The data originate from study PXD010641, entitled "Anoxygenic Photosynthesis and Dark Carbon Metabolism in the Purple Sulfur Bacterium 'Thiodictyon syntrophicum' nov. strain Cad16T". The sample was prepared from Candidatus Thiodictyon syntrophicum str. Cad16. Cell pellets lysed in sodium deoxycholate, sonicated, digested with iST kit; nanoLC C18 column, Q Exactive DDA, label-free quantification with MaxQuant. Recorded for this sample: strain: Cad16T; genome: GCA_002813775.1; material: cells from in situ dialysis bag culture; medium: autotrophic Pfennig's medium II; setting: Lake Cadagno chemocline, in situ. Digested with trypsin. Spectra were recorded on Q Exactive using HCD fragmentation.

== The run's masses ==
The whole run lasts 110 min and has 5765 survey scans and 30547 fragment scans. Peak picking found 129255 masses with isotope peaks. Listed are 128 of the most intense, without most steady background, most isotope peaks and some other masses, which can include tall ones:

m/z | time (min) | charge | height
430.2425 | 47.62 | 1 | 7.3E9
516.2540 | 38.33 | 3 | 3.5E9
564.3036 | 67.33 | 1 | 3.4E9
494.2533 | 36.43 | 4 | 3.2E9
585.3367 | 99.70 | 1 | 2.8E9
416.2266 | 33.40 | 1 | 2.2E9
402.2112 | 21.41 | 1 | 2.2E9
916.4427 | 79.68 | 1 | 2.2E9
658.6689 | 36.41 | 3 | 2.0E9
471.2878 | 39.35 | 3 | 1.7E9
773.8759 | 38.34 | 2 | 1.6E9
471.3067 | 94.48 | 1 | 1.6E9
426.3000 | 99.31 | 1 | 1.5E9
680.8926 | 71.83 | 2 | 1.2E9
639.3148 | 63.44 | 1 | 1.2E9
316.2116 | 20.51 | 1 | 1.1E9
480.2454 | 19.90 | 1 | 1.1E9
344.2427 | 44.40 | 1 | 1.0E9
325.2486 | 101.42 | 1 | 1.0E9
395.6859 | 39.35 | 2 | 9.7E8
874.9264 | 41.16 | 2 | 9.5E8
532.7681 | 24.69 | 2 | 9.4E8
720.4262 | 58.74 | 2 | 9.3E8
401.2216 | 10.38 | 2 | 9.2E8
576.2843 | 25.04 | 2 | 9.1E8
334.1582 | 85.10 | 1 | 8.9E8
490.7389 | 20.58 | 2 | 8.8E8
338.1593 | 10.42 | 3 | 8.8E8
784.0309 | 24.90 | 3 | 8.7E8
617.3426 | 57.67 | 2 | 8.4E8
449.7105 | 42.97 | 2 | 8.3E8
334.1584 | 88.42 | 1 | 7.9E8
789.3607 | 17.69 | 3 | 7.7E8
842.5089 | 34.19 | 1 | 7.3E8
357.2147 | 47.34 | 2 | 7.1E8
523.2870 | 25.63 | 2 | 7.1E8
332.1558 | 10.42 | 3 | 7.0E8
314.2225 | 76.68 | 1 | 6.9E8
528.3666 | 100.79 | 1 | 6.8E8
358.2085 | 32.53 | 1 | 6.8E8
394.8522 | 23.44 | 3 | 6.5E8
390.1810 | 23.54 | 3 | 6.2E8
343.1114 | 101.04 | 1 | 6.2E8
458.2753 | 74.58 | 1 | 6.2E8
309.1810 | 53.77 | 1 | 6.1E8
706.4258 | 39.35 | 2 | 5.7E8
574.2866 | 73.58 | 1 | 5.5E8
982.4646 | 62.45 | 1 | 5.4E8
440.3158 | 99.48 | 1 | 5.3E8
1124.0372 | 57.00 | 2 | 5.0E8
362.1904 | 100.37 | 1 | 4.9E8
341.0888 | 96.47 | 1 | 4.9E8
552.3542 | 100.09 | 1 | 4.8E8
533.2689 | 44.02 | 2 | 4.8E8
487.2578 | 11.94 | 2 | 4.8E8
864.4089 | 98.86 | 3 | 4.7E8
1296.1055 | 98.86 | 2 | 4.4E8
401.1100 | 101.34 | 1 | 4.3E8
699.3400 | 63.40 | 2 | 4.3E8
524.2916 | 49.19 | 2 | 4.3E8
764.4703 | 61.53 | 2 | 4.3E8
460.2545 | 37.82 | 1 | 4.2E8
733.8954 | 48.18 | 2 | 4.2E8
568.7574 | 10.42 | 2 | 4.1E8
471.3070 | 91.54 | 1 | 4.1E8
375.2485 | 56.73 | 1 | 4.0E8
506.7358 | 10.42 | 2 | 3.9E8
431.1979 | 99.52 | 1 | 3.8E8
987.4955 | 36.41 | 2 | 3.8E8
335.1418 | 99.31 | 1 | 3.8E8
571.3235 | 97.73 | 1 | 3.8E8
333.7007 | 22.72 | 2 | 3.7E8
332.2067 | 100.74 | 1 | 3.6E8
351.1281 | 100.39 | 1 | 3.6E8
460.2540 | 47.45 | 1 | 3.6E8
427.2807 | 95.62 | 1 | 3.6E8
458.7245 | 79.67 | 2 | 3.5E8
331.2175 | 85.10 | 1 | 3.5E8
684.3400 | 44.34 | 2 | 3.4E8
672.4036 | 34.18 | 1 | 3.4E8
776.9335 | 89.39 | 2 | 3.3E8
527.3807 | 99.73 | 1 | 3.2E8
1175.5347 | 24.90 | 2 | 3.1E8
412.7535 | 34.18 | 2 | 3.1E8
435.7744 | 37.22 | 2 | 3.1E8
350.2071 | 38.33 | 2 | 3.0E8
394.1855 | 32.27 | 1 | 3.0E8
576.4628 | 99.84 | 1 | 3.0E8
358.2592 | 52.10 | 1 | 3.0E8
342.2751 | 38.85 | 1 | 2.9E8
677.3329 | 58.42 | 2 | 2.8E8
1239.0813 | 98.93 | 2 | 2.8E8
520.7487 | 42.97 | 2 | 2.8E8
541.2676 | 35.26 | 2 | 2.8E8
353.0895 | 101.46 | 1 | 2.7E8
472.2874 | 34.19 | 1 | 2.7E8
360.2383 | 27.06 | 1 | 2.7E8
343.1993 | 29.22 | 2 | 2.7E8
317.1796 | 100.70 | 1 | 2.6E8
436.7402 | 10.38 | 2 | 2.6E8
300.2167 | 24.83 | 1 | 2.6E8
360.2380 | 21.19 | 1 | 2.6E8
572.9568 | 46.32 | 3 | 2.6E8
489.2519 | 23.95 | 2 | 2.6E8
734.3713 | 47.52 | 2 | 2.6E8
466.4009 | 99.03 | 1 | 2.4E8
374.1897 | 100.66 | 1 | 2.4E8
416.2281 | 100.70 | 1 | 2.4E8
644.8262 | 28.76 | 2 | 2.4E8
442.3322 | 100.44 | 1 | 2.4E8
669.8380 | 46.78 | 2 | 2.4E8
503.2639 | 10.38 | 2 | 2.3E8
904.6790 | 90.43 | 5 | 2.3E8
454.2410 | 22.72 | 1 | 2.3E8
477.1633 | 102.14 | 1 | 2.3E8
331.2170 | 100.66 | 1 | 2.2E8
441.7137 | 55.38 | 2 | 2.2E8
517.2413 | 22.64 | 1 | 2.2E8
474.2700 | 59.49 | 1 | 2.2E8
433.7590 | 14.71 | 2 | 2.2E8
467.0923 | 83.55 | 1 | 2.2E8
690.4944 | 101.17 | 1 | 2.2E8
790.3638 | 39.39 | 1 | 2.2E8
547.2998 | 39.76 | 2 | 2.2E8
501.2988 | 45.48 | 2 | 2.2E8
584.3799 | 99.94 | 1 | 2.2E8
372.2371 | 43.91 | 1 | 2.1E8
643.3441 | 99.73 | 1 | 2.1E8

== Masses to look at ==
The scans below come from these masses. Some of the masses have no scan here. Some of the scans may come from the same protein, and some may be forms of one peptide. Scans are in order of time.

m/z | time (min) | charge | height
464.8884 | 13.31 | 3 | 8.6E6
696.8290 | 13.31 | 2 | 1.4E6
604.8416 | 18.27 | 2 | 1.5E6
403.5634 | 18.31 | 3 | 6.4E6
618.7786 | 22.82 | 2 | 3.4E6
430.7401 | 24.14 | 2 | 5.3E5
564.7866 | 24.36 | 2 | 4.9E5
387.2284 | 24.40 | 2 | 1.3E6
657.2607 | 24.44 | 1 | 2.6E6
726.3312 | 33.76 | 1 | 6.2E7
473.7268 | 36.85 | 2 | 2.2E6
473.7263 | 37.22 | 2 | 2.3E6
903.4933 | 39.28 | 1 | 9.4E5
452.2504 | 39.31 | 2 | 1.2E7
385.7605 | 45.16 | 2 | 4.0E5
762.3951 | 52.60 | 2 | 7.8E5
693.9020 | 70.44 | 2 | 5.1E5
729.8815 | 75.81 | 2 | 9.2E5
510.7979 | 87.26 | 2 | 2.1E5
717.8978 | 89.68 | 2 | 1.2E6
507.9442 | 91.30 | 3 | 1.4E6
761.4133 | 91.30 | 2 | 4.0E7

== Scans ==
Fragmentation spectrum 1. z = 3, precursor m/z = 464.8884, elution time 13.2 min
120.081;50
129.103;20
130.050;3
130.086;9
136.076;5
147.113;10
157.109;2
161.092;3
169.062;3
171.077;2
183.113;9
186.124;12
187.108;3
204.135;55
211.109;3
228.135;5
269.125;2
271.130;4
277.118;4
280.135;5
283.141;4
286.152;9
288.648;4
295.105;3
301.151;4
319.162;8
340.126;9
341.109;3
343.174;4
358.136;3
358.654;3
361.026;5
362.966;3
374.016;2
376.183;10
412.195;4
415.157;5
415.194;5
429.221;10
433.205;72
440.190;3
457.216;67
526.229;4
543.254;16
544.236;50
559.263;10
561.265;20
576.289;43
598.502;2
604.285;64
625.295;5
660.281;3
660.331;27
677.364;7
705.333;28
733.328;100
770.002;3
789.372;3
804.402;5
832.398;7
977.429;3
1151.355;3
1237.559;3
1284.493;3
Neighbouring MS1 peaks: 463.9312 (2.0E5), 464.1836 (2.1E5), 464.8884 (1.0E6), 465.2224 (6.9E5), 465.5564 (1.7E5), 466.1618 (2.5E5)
Identified fragments:
120.081: imm. F
129.103: y1-18
130.086: y1-17
147.113: y1
186.124: y2-18
187.108: y2-17
204.135: y2
228.135: VQ internal
269.125: b2-17
277.118: FE internal
286.152: b2
301.151: y3-18
319.162: y3
343.174: b3
358.136: QGGD internal
358.654: b6-17(2+)
376.183: y4
415.194: y5-18
429.221: a4
433.205: y5
440.190: b4-17
457.216: b4
543.254: y6-18
544.236: y6-17
561.265: y6
576.289: a5
604.285: b5
660.331: y7
705.333: a6
733.328: b6
789.372: y8
804.402: a7
832.398: b7
Peptide matches:
1. REGNFEVQGGDGK | 99%
From: Heat-shock protein (THSYN_11770, A0A2K8U7K3, Candidatus Thiodictyon)

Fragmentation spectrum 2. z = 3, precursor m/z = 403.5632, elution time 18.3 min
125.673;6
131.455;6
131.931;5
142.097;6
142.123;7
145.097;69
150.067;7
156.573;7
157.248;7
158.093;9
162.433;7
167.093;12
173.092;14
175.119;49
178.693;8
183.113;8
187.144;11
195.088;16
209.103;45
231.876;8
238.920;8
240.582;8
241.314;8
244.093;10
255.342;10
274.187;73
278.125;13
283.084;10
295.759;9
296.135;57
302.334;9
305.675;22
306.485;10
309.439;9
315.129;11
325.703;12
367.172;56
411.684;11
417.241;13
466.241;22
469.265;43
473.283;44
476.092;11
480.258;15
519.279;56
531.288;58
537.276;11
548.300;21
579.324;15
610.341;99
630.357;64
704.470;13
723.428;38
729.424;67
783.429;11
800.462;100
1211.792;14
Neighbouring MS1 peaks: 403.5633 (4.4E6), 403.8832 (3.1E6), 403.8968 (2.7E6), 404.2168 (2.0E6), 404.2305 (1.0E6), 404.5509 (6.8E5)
Identified fragments:
158.093: y1-17
175.119: y1
187.144: a2
274.187: y2
278.125: TGH-18 internal
296.135: TGH internal
367.172: TGHA internal
469.265: y8(2+)
480.258: b5
531.288: y4
548.300: y10(2+)
579.324: b6
630.357: y5
729.424: y6
783.429: y7-17
800.462: y7
Peptide matches:
1. ITGHAVVQEVR | 99%
From: Heat-shock protein (THSYN_11770, A0A2K8U7K3, Candidatus Thiodictyon)

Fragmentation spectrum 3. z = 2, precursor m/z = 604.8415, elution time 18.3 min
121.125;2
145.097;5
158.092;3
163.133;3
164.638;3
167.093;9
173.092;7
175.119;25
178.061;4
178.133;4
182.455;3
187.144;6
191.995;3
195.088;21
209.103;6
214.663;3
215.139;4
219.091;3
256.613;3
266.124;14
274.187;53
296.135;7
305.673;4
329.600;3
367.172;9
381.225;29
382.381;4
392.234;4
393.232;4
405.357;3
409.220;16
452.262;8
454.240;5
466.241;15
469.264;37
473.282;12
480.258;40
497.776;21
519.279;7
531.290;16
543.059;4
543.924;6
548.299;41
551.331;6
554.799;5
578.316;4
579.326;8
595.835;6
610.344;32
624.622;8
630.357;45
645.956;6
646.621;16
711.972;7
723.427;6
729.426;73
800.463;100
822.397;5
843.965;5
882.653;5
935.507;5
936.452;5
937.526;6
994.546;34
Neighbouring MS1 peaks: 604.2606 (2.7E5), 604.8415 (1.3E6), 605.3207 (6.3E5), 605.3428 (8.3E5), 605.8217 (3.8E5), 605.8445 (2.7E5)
Same neutral mass as scan 2, at another charge and at about the same time. Shared peaks include that scan's y1, y2, y4, y5, y6, y7, y8(2+) and y10(2+).
Identified fragments:
158.092: y1-17
167.093: GH-28 internal
175.119: y1
187.144: a2
195.088: GH internal
209.103: HA internal
215.139: b2
266.124: GHA internal
274.187: y2
296.135: TGH internal
367.172: TGHA internal
381.225: a4
409.220: b4
452.262: a5
469.264: y8(2+)
480.258: b5
497.776: y9(2+)
531.290: y4
548.299: y10(2+)
551.331: a6
579.326: b6
595.835: prec-18(2+)
630.357: y5
729.426: y6
800.463: y7
937.526: y8
994.546: y9
Peptide matches:
1. ITGHAVVQEVR | 99%
From: Heat-shock protein (THSYN_11770, A0A2K8U7K3, Candidatus Thiodictyon)
Looks chimeric with: TAADQLHAQVR (2+, m/z 605.32): b2 173.092, y4 473.282, y5 610.344, y6 723.427, b9 936.452

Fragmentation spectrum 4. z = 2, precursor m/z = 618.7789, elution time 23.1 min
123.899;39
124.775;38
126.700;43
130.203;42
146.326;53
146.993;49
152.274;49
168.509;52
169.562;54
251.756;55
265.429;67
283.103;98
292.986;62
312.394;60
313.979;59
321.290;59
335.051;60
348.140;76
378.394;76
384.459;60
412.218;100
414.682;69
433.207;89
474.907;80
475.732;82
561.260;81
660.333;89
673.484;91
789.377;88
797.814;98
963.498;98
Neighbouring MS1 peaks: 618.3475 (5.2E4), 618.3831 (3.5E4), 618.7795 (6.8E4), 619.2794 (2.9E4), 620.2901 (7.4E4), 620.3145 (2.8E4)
Compared with scan 1, this peptide measures about 156.10 Da lighter. Recurring here: scan 1's y5, y6, y7 and y8.
Identified fragments:
283.103: b3-18
433.207: y5
561.260: y6
660.333: y7
789.377: y8
Peptide matches:
1. EGNFEVQGGDGK | 90%
From: Heat-shock protein (THSYN_11770, A0A2K8U7K3, Candidatus Thiodictyon)

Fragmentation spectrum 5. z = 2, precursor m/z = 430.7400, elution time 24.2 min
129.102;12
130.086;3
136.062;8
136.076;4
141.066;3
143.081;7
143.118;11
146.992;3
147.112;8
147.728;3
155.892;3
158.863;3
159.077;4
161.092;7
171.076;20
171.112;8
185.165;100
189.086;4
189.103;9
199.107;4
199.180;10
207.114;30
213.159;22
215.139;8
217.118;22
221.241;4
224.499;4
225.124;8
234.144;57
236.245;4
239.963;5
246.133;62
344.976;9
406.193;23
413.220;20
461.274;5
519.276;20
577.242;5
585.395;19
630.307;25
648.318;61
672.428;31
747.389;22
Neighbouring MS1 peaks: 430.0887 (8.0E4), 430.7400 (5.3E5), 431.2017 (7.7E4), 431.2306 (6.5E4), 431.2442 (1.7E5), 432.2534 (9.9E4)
Identified fragments:
129.102: y1-18
130.086: y1-17
143.118: LG-28 internal
147.112: y1
171.112: LG internal
185.165: a2
213.159: b2
217.118: y2-17
234.144: y2
406.193: y4
519.276: y5
630.307: y6-18
648.318: y6
747.389: y7
Peptide matches:
1. IVELGDSK | 99%
From: 2-isopropylmalate synthase (THSYN_23550, A0A2K8UDW6, Candidatus Thiodictyon)

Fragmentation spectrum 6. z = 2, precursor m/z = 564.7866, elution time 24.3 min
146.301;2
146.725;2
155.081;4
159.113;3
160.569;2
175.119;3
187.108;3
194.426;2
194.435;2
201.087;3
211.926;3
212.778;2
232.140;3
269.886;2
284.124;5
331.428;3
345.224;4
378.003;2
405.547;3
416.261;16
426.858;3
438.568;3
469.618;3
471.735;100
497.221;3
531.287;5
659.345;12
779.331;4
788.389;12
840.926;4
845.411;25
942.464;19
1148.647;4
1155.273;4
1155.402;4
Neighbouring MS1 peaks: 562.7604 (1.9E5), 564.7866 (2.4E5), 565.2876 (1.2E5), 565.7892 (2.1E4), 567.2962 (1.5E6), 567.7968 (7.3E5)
Identified fragments:
155.081: PG internal
159.113: a2
175.119: y1
187.108: b2
232.140: y2
284.124: PGE internal
345.224: y3
416.261: y4
471.735: y9(2+)
531.287: y5
659.345: y6
788.389: y7
845.411: y8
942.464: y9
Peptide matches:
1. VSPGEQDALGR | 99%
From: 2-isopropylmalate synthase (THSYN_23550, A0A2K8UDW6, Candidatus Thiodictyon)

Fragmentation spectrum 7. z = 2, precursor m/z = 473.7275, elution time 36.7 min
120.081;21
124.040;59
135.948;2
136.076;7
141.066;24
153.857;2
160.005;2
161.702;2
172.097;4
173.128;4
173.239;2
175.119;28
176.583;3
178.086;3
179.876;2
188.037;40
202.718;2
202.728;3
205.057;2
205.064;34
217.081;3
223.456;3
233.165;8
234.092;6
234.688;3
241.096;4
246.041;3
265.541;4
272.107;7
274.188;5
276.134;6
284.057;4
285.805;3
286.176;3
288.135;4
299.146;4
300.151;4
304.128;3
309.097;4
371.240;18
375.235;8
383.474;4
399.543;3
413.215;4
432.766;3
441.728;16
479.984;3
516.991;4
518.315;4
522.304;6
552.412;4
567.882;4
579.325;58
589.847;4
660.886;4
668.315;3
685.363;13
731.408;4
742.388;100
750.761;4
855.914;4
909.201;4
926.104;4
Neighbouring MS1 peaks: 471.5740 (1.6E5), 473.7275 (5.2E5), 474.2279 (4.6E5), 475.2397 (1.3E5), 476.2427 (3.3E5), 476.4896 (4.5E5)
Identified fragments:
120.081: imm. F
136.076: imm. Y
141.066: b2-64
175.119: y1
205.064: b2
274.188: y2
304.128: b3-64
375.235: y3
441.728: prec-64(2+)
522.304: y4
579.325: y5
742.388: y6
Peptide matches:
1. GM(ox)YGFTVR | 99%
From: Heat-shock protein (THSYN_11770, A0A2K8U7K3, Candidatus Thiodictyon)

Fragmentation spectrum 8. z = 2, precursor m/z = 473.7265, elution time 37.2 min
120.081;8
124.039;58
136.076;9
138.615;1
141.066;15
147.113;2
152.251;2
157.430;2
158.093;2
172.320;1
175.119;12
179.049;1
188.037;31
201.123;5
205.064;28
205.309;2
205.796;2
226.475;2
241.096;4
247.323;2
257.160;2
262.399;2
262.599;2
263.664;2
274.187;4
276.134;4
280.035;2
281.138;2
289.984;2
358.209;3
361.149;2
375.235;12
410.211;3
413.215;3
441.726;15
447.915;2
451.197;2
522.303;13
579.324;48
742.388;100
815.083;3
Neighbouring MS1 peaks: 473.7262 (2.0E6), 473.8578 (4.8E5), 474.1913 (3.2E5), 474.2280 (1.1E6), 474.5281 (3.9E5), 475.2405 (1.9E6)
The same precursor as scan 7. Recurring here: that scan's b2, y1, y2, y3, y4, y5 and y6.
Identified fragments:
120.081: imm. F
136.076: imm. Y
141.066: b2-64
158.093: y1-17
175.119: y1
201.123: TV internal
205.064: b2
257.160: y2-17
274.187: y2
358.209: y3-17
361.149: b4-64
375.235: y3
441.726: prec-64(2+)
522.303: y4
579.324: y5
742.388: y6
Peptide matches:
1. GM(ox)YGFTVR | 99%
From: Heat-shock protein (THSYN_11770, A0A2K8U7K3, Candidatus Thiodictyon)

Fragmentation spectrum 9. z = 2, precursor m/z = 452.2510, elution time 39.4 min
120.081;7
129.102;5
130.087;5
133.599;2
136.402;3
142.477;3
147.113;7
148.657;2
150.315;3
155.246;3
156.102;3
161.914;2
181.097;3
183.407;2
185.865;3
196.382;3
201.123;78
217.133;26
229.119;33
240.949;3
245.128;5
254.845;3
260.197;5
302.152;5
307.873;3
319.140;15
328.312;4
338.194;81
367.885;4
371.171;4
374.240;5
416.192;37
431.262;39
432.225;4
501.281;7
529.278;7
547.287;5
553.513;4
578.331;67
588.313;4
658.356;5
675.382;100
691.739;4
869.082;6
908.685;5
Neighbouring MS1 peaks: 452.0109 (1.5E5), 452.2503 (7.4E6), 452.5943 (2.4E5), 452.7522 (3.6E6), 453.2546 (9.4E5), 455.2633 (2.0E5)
Identified fragments:
120.081: imm. F
129.102: y1-18
130.087: y1-17
147.113: y1
201.123: a2
217.133: PF-28 internal
229.119: b2
245.128: PF internal
260.197: y2
302.152: PFG internal
319.140: FGN internal
338.194: y6(2+)
374.240: y3
416.192: PFGN internal
431.262: y4
432.225: FGNI internal
529.278: PFGNI internal
578.331: y5
658.356: y6-17
675.382: y6
Peptide matches:
1. VEPFGNIK | 99%
From: Heat-shock protein (THSYN_11770, A0A2K8U7K3, Candidatus Thiodictyon)

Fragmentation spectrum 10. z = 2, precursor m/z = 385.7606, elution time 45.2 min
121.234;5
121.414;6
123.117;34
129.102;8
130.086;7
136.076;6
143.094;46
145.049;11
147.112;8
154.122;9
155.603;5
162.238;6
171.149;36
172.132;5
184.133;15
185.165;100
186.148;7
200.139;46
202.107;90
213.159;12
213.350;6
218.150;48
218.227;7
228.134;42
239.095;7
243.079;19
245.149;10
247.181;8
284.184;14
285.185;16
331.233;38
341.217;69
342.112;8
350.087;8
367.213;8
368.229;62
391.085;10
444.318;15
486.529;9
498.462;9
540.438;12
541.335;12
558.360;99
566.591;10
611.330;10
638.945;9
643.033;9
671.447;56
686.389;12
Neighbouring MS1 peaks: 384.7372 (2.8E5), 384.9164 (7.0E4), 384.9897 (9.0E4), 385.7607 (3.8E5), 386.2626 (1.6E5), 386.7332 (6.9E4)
Identified fragments:
129.102: y1-18
130.086: y1-17
147.112: y1
185.165: a2
200.139: y2-18
213.159: b2
218.150: y2
331.233: y3
341.217: LNL internal
444.318: y4
541.335: y5-17
558.360: y5
671.447: y6
Peptide matches:
1. VLNLLAK | 99%
From: 2-isopropylmalate synthase (THSYN_23550, A0A2K8UDW6, Candidatus Thiodictyon)

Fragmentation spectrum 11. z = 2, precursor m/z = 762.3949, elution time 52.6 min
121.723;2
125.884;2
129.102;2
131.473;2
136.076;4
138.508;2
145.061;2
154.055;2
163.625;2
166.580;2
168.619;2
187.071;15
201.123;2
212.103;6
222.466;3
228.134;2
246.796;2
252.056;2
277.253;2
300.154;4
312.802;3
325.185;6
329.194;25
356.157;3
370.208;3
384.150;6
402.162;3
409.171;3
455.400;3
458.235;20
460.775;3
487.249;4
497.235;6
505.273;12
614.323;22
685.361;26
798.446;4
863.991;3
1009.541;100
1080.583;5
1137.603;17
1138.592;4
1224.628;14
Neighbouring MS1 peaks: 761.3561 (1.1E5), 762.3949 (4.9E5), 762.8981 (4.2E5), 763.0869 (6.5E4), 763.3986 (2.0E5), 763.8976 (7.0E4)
Identified fragments:
145.061: SG internal
187.071: b2
201.123: LS internal
212.103: PN internal
228.134: NI internal
300.154: b3
325.185: PNI internal
329.194: y3
458.235: y4
497.235: b6-18
505.273: y10(2+)
614.323: y6
685.361: y7
798.446: y8
1009.541: y10
1080.583: y11
1137.603: y12
1224.628: y13
Peptide matches:
1. GELSGAPNIAGVEPGR | 99%
From: dTDP-4-dehydrorhamnose reductase (THSYN_28815, A0A2K8UGE3, Candidatus Thiodictyon)

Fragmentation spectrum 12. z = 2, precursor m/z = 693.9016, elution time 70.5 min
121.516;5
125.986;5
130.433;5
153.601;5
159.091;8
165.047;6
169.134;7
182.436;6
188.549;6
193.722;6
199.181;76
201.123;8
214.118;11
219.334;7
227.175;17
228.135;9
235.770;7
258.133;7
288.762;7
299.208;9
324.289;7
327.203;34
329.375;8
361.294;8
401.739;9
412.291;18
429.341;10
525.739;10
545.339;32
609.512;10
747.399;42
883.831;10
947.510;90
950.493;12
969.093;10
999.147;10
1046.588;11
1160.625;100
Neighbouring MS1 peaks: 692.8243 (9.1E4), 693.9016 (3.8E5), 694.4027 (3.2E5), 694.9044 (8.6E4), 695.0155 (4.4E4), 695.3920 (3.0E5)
Identified fragments:
199.181: a2
201.123: VT internal
214.118: GGV internal
227.175: b2
228.135: IGG internal
327.203: IGGV internal
545.339: y5
747.399: y7
947.510: y9
1046.588: y10
1160.625: y12
Peptide matches:
1. LIGGVTVSDLGSIR | 90%
From: dTDP-4-dehydrorhamnose reductase (THSYN_28815, A0A2K8UGE3, Candidatus Thiodictyon)

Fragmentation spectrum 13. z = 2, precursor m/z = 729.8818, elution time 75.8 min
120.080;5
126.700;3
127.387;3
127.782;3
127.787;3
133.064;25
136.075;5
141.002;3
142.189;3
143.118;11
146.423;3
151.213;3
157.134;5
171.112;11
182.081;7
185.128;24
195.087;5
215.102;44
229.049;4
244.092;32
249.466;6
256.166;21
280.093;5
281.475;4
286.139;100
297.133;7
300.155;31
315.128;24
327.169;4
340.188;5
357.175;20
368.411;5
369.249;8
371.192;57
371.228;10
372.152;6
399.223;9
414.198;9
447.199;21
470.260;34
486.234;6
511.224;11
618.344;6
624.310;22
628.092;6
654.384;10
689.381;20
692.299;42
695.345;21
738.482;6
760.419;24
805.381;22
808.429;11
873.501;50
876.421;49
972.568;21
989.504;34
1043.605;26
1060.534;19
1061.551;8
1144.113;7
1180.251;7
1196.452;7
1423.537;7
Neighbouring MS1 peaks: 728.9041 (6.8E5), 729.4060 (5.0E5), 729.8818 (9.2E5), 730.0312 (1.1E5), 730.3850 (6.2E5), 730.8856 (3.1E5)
Identified fragments: no assignments
Peptide matches: unassigned
Some peaks fit a peptide that may have been co-isolated: GIDQAVIAATEQLK (2+, m/z 728.90): b2 171.112, b3 286.139, b4 414.198, y5 618.344, y6 689.381, y7 760.419, y8 873.501, y9 972.568, y10 1043.605

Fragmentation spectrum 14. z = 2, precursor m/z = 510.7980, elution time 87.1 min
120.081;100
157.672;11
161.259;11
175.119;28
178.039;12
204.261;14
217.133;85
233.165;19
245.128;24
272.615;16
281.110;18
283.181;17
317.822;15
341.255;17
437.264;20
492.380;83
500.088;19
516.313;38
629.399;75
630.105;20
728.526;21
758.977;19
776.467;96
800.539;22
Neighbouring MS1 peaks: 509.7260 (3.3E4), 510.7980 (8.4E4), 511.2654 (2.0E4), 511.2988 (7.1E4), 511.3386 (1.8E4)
Identified fragments:
120.081: imm. F
175.119: y1
217.133: a2
245.128: b2
437.264: y7(2+)
516.313: y4
629.399: y5
776.467: y6
Peptide matches:
1. FPFILLDR | 99%
From: GTP-binding protein HSR1 (THSYN_30985, A0A2K8UIF0, Candidatus Thiodictyon)

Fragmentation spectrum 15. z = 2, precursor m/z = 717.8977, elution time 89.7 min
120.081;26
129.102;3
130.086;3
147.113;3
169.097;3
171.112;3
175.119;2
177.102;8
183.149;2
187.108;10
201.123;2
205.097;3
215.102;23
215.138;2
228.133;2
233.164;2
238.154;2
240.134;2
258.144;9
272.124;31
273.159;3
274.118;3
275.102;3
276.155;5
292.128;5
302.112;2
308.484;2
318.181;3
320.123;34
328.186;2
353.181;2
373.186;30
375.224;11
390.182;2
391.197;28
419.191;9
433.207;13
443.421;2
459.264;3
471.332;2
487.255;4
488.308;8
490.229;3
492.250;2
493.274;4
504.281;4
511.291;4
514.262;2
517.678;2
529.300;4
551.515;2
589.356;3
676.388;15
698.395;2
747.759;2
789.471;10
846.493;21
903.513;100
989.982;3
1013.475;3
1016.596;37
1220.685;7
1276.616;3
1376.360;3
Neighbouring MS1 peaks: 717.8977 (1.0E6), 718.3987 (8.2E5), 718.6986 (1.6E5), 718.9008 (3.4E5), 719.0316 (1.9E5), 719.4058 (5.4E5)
Identified fragments:
120.081: imm. F
129.102: y1-18
130.086: y1-17
147.113: y1
171.112: LG internal
177.102: GF-28 internal
187.108: a2
201.123: LS internal
205.097: GF internal
215.102: b2
215.138: TL internal
228.133: LGG internal
258.144: y2-18
272.124: b3
276.155: y2
318.181: GFL internal
320.123: DGF internal
375.224: y3
391.197: a4
419.191: b4
433.207: DGFL internal
488.308: y4
514.262: b5-18
589.356: y5
676.388: y6
789.471: y7
846.493: y8
903.513: y9
1016.596: y10
1220.685: y12
Peptide matches:
1. VDGFLGGLSTLVEK | 99%
From: Heat-shock protein (THSYN_11770, A0A2K8U7K3, Candidatus Thiodictyon)

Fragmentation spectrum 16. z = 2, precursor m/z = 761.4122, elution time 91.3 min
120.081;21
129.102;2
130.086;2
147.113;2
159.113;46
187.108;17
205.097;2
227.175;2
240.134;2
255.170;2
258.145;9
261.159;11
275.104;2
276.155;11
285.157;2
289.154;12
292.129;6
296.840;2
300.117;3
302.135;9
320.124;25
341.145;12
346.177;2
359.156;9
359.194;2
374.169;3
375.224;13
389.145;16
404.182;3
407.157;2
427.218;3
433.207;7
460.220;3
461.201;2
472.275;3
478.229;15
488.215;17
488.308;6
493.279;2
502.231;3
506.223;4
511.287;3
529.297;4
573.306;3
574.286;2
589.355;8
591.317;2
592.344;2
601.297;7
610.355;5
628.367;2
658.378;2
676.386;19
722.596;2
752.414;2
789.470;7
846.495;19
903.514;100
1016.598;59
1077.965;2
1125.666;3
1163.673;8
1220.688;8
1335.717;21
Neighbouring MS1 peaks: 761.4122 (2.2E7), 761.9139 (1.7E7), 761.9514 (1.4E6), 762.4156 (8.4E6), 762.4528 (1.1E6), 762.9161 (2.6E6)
Compared with scan 15, this peptide measures about 87.03 Da heavier. Shared peaks include scan 15's y4, y5, y6, y7, y8, y9, y10 and y12. Moved by the same mass: that scan's b2 to 302.135 (b3 here), b3 to 359.156 (b4 here), b4 to 506.223 (b5 here).
Identified fragments:
120.081: imm. F
129.102: y1-18
130.086: y1-17
147.113: y1
159.113: a2
187.108: b2
205.097: GF internal
258.145: y2-18
261.159: FL internal
276.155: y2
302.135: b3
320.124: DGF internal
341.145: b4-18
359.156: b4
359.194: GLST internal
375.224: y3
433.207: DGFL internal
478.229: a5
488.215: b5-18
488.308: y4
506.223: b5
589.355: y5
601.297: b6-18
658.378: y6-18
676.386: y6
789.470: y7
846.495: y8
903.514: y9
1016.598: y10
1163.673: y11
1220.688: y12
1335.717: y13
Peptide matches:
1. SVDGFLGGLSTLVEK | 99%
From: Heat-shock protein (THSYN_11770, A0A2K8U7K3, Candidatus Thiodictyon)

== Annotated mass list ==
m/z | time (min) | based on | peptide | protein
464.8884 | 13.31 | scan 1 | REGNFEVQGGDGK | Heat-shock protein (A0A2K8U7K3)
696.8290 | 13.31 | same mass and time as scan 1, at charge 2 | REGNFEVQGGDGK | Heat-shock protein (A0A2K8U7K3)
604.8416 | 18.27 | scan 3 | ITGHAVVQEVR | Heat-shock protein (A0A2K8U7K3)
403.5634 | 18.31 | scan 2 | ITGHAVVQEVR | Heat-shock protein (A0A2K8U7K3)
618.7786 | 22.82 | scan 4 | EGNFEVQGGDGK | Heat-shock protein (A0A2K8U7K3)
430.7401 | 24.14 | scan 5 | IVELGDSK | 2-isopropylmalate synthase (A0A2K8UDW6)
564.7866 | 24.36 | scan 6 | VSPGEQDALGR | 2-isopropylmalate synthase (A0A2K8UDW6)
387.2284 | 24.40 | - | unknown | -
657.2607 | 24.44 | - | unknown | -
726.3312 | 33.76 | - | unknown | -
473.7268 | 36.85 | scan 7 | GM(ox)YGFTVR | Heat-shock protein (A0A2K8U7K3)
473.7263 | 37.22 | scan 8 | GM(ox)YGFTVR | Heat-shock protein (A0A2K8U7K3)
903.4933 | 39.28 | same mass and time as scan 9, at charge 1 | VEPFGNIK | Heat-shock protein (A0A2K8U7K3)
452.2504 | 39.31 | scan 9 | VEPFGNIK | Heat-shock protein (A0A2K8U7K3)
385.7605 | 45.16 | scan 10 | VLNLLAK | 2-isopropylmalate synthase (A0A2K8UDW6)
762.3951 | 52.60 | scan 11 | GELSGAPNIAGVEPGR | dTDP-4-dehydrorhamnose reductase (A0A2K8UGE3)
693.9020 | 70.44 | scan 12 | LIGGVTVSDLGSIR | dTDP-4-dehydrorhamnose reductase (A0A2K8UGE3)
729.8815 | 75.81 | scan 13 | unknown | -
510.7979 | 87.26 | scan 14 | FPFILLDR | GTP-binding protein HSR1 (A0A2K8UIF0)
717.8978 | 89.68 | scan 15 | VDGFLGGLSTLVEK | Heat-shock protein (A0A2K8U7K3)
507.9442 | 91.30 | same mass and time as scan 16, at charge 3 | SVDGFLGGLSTLVEK | Heat-shock protein (A0A2K8U7K3)
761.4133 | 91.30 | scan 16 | SVDGFLGGLSTLVEK | Heat-shock protein (A0A2K8U7K3)

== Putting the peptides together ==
- Scans 1, 2, 3, 4, 7, 8, 9, 15 and 16: 7 peptides of Heat-shock protein (THSYN_11770, A0A2K8U7K3, Candidatus Thiodictyon). These scans cover residues 10-24, 37-49, 53-60, 72-79 and 83-93 of its 176 residues.
- Scans 5, 6 and 10: 3 peptides of 2-isopropylmalate synthase (THSYN_23550, A0A2K8UDW6, Candidatus Thiodictyon). These scans cover residues 54-64, 100-106 and 361-368 of its 524 residues.
- Scans 11 and 12: 2 peptides of dTDP-4-dehydrorhamnose reductase (THSYN_28815, A0A2K8UGE3, Candidatus Thiodictyon). These scans cover residues 32-61 of its 286 residues.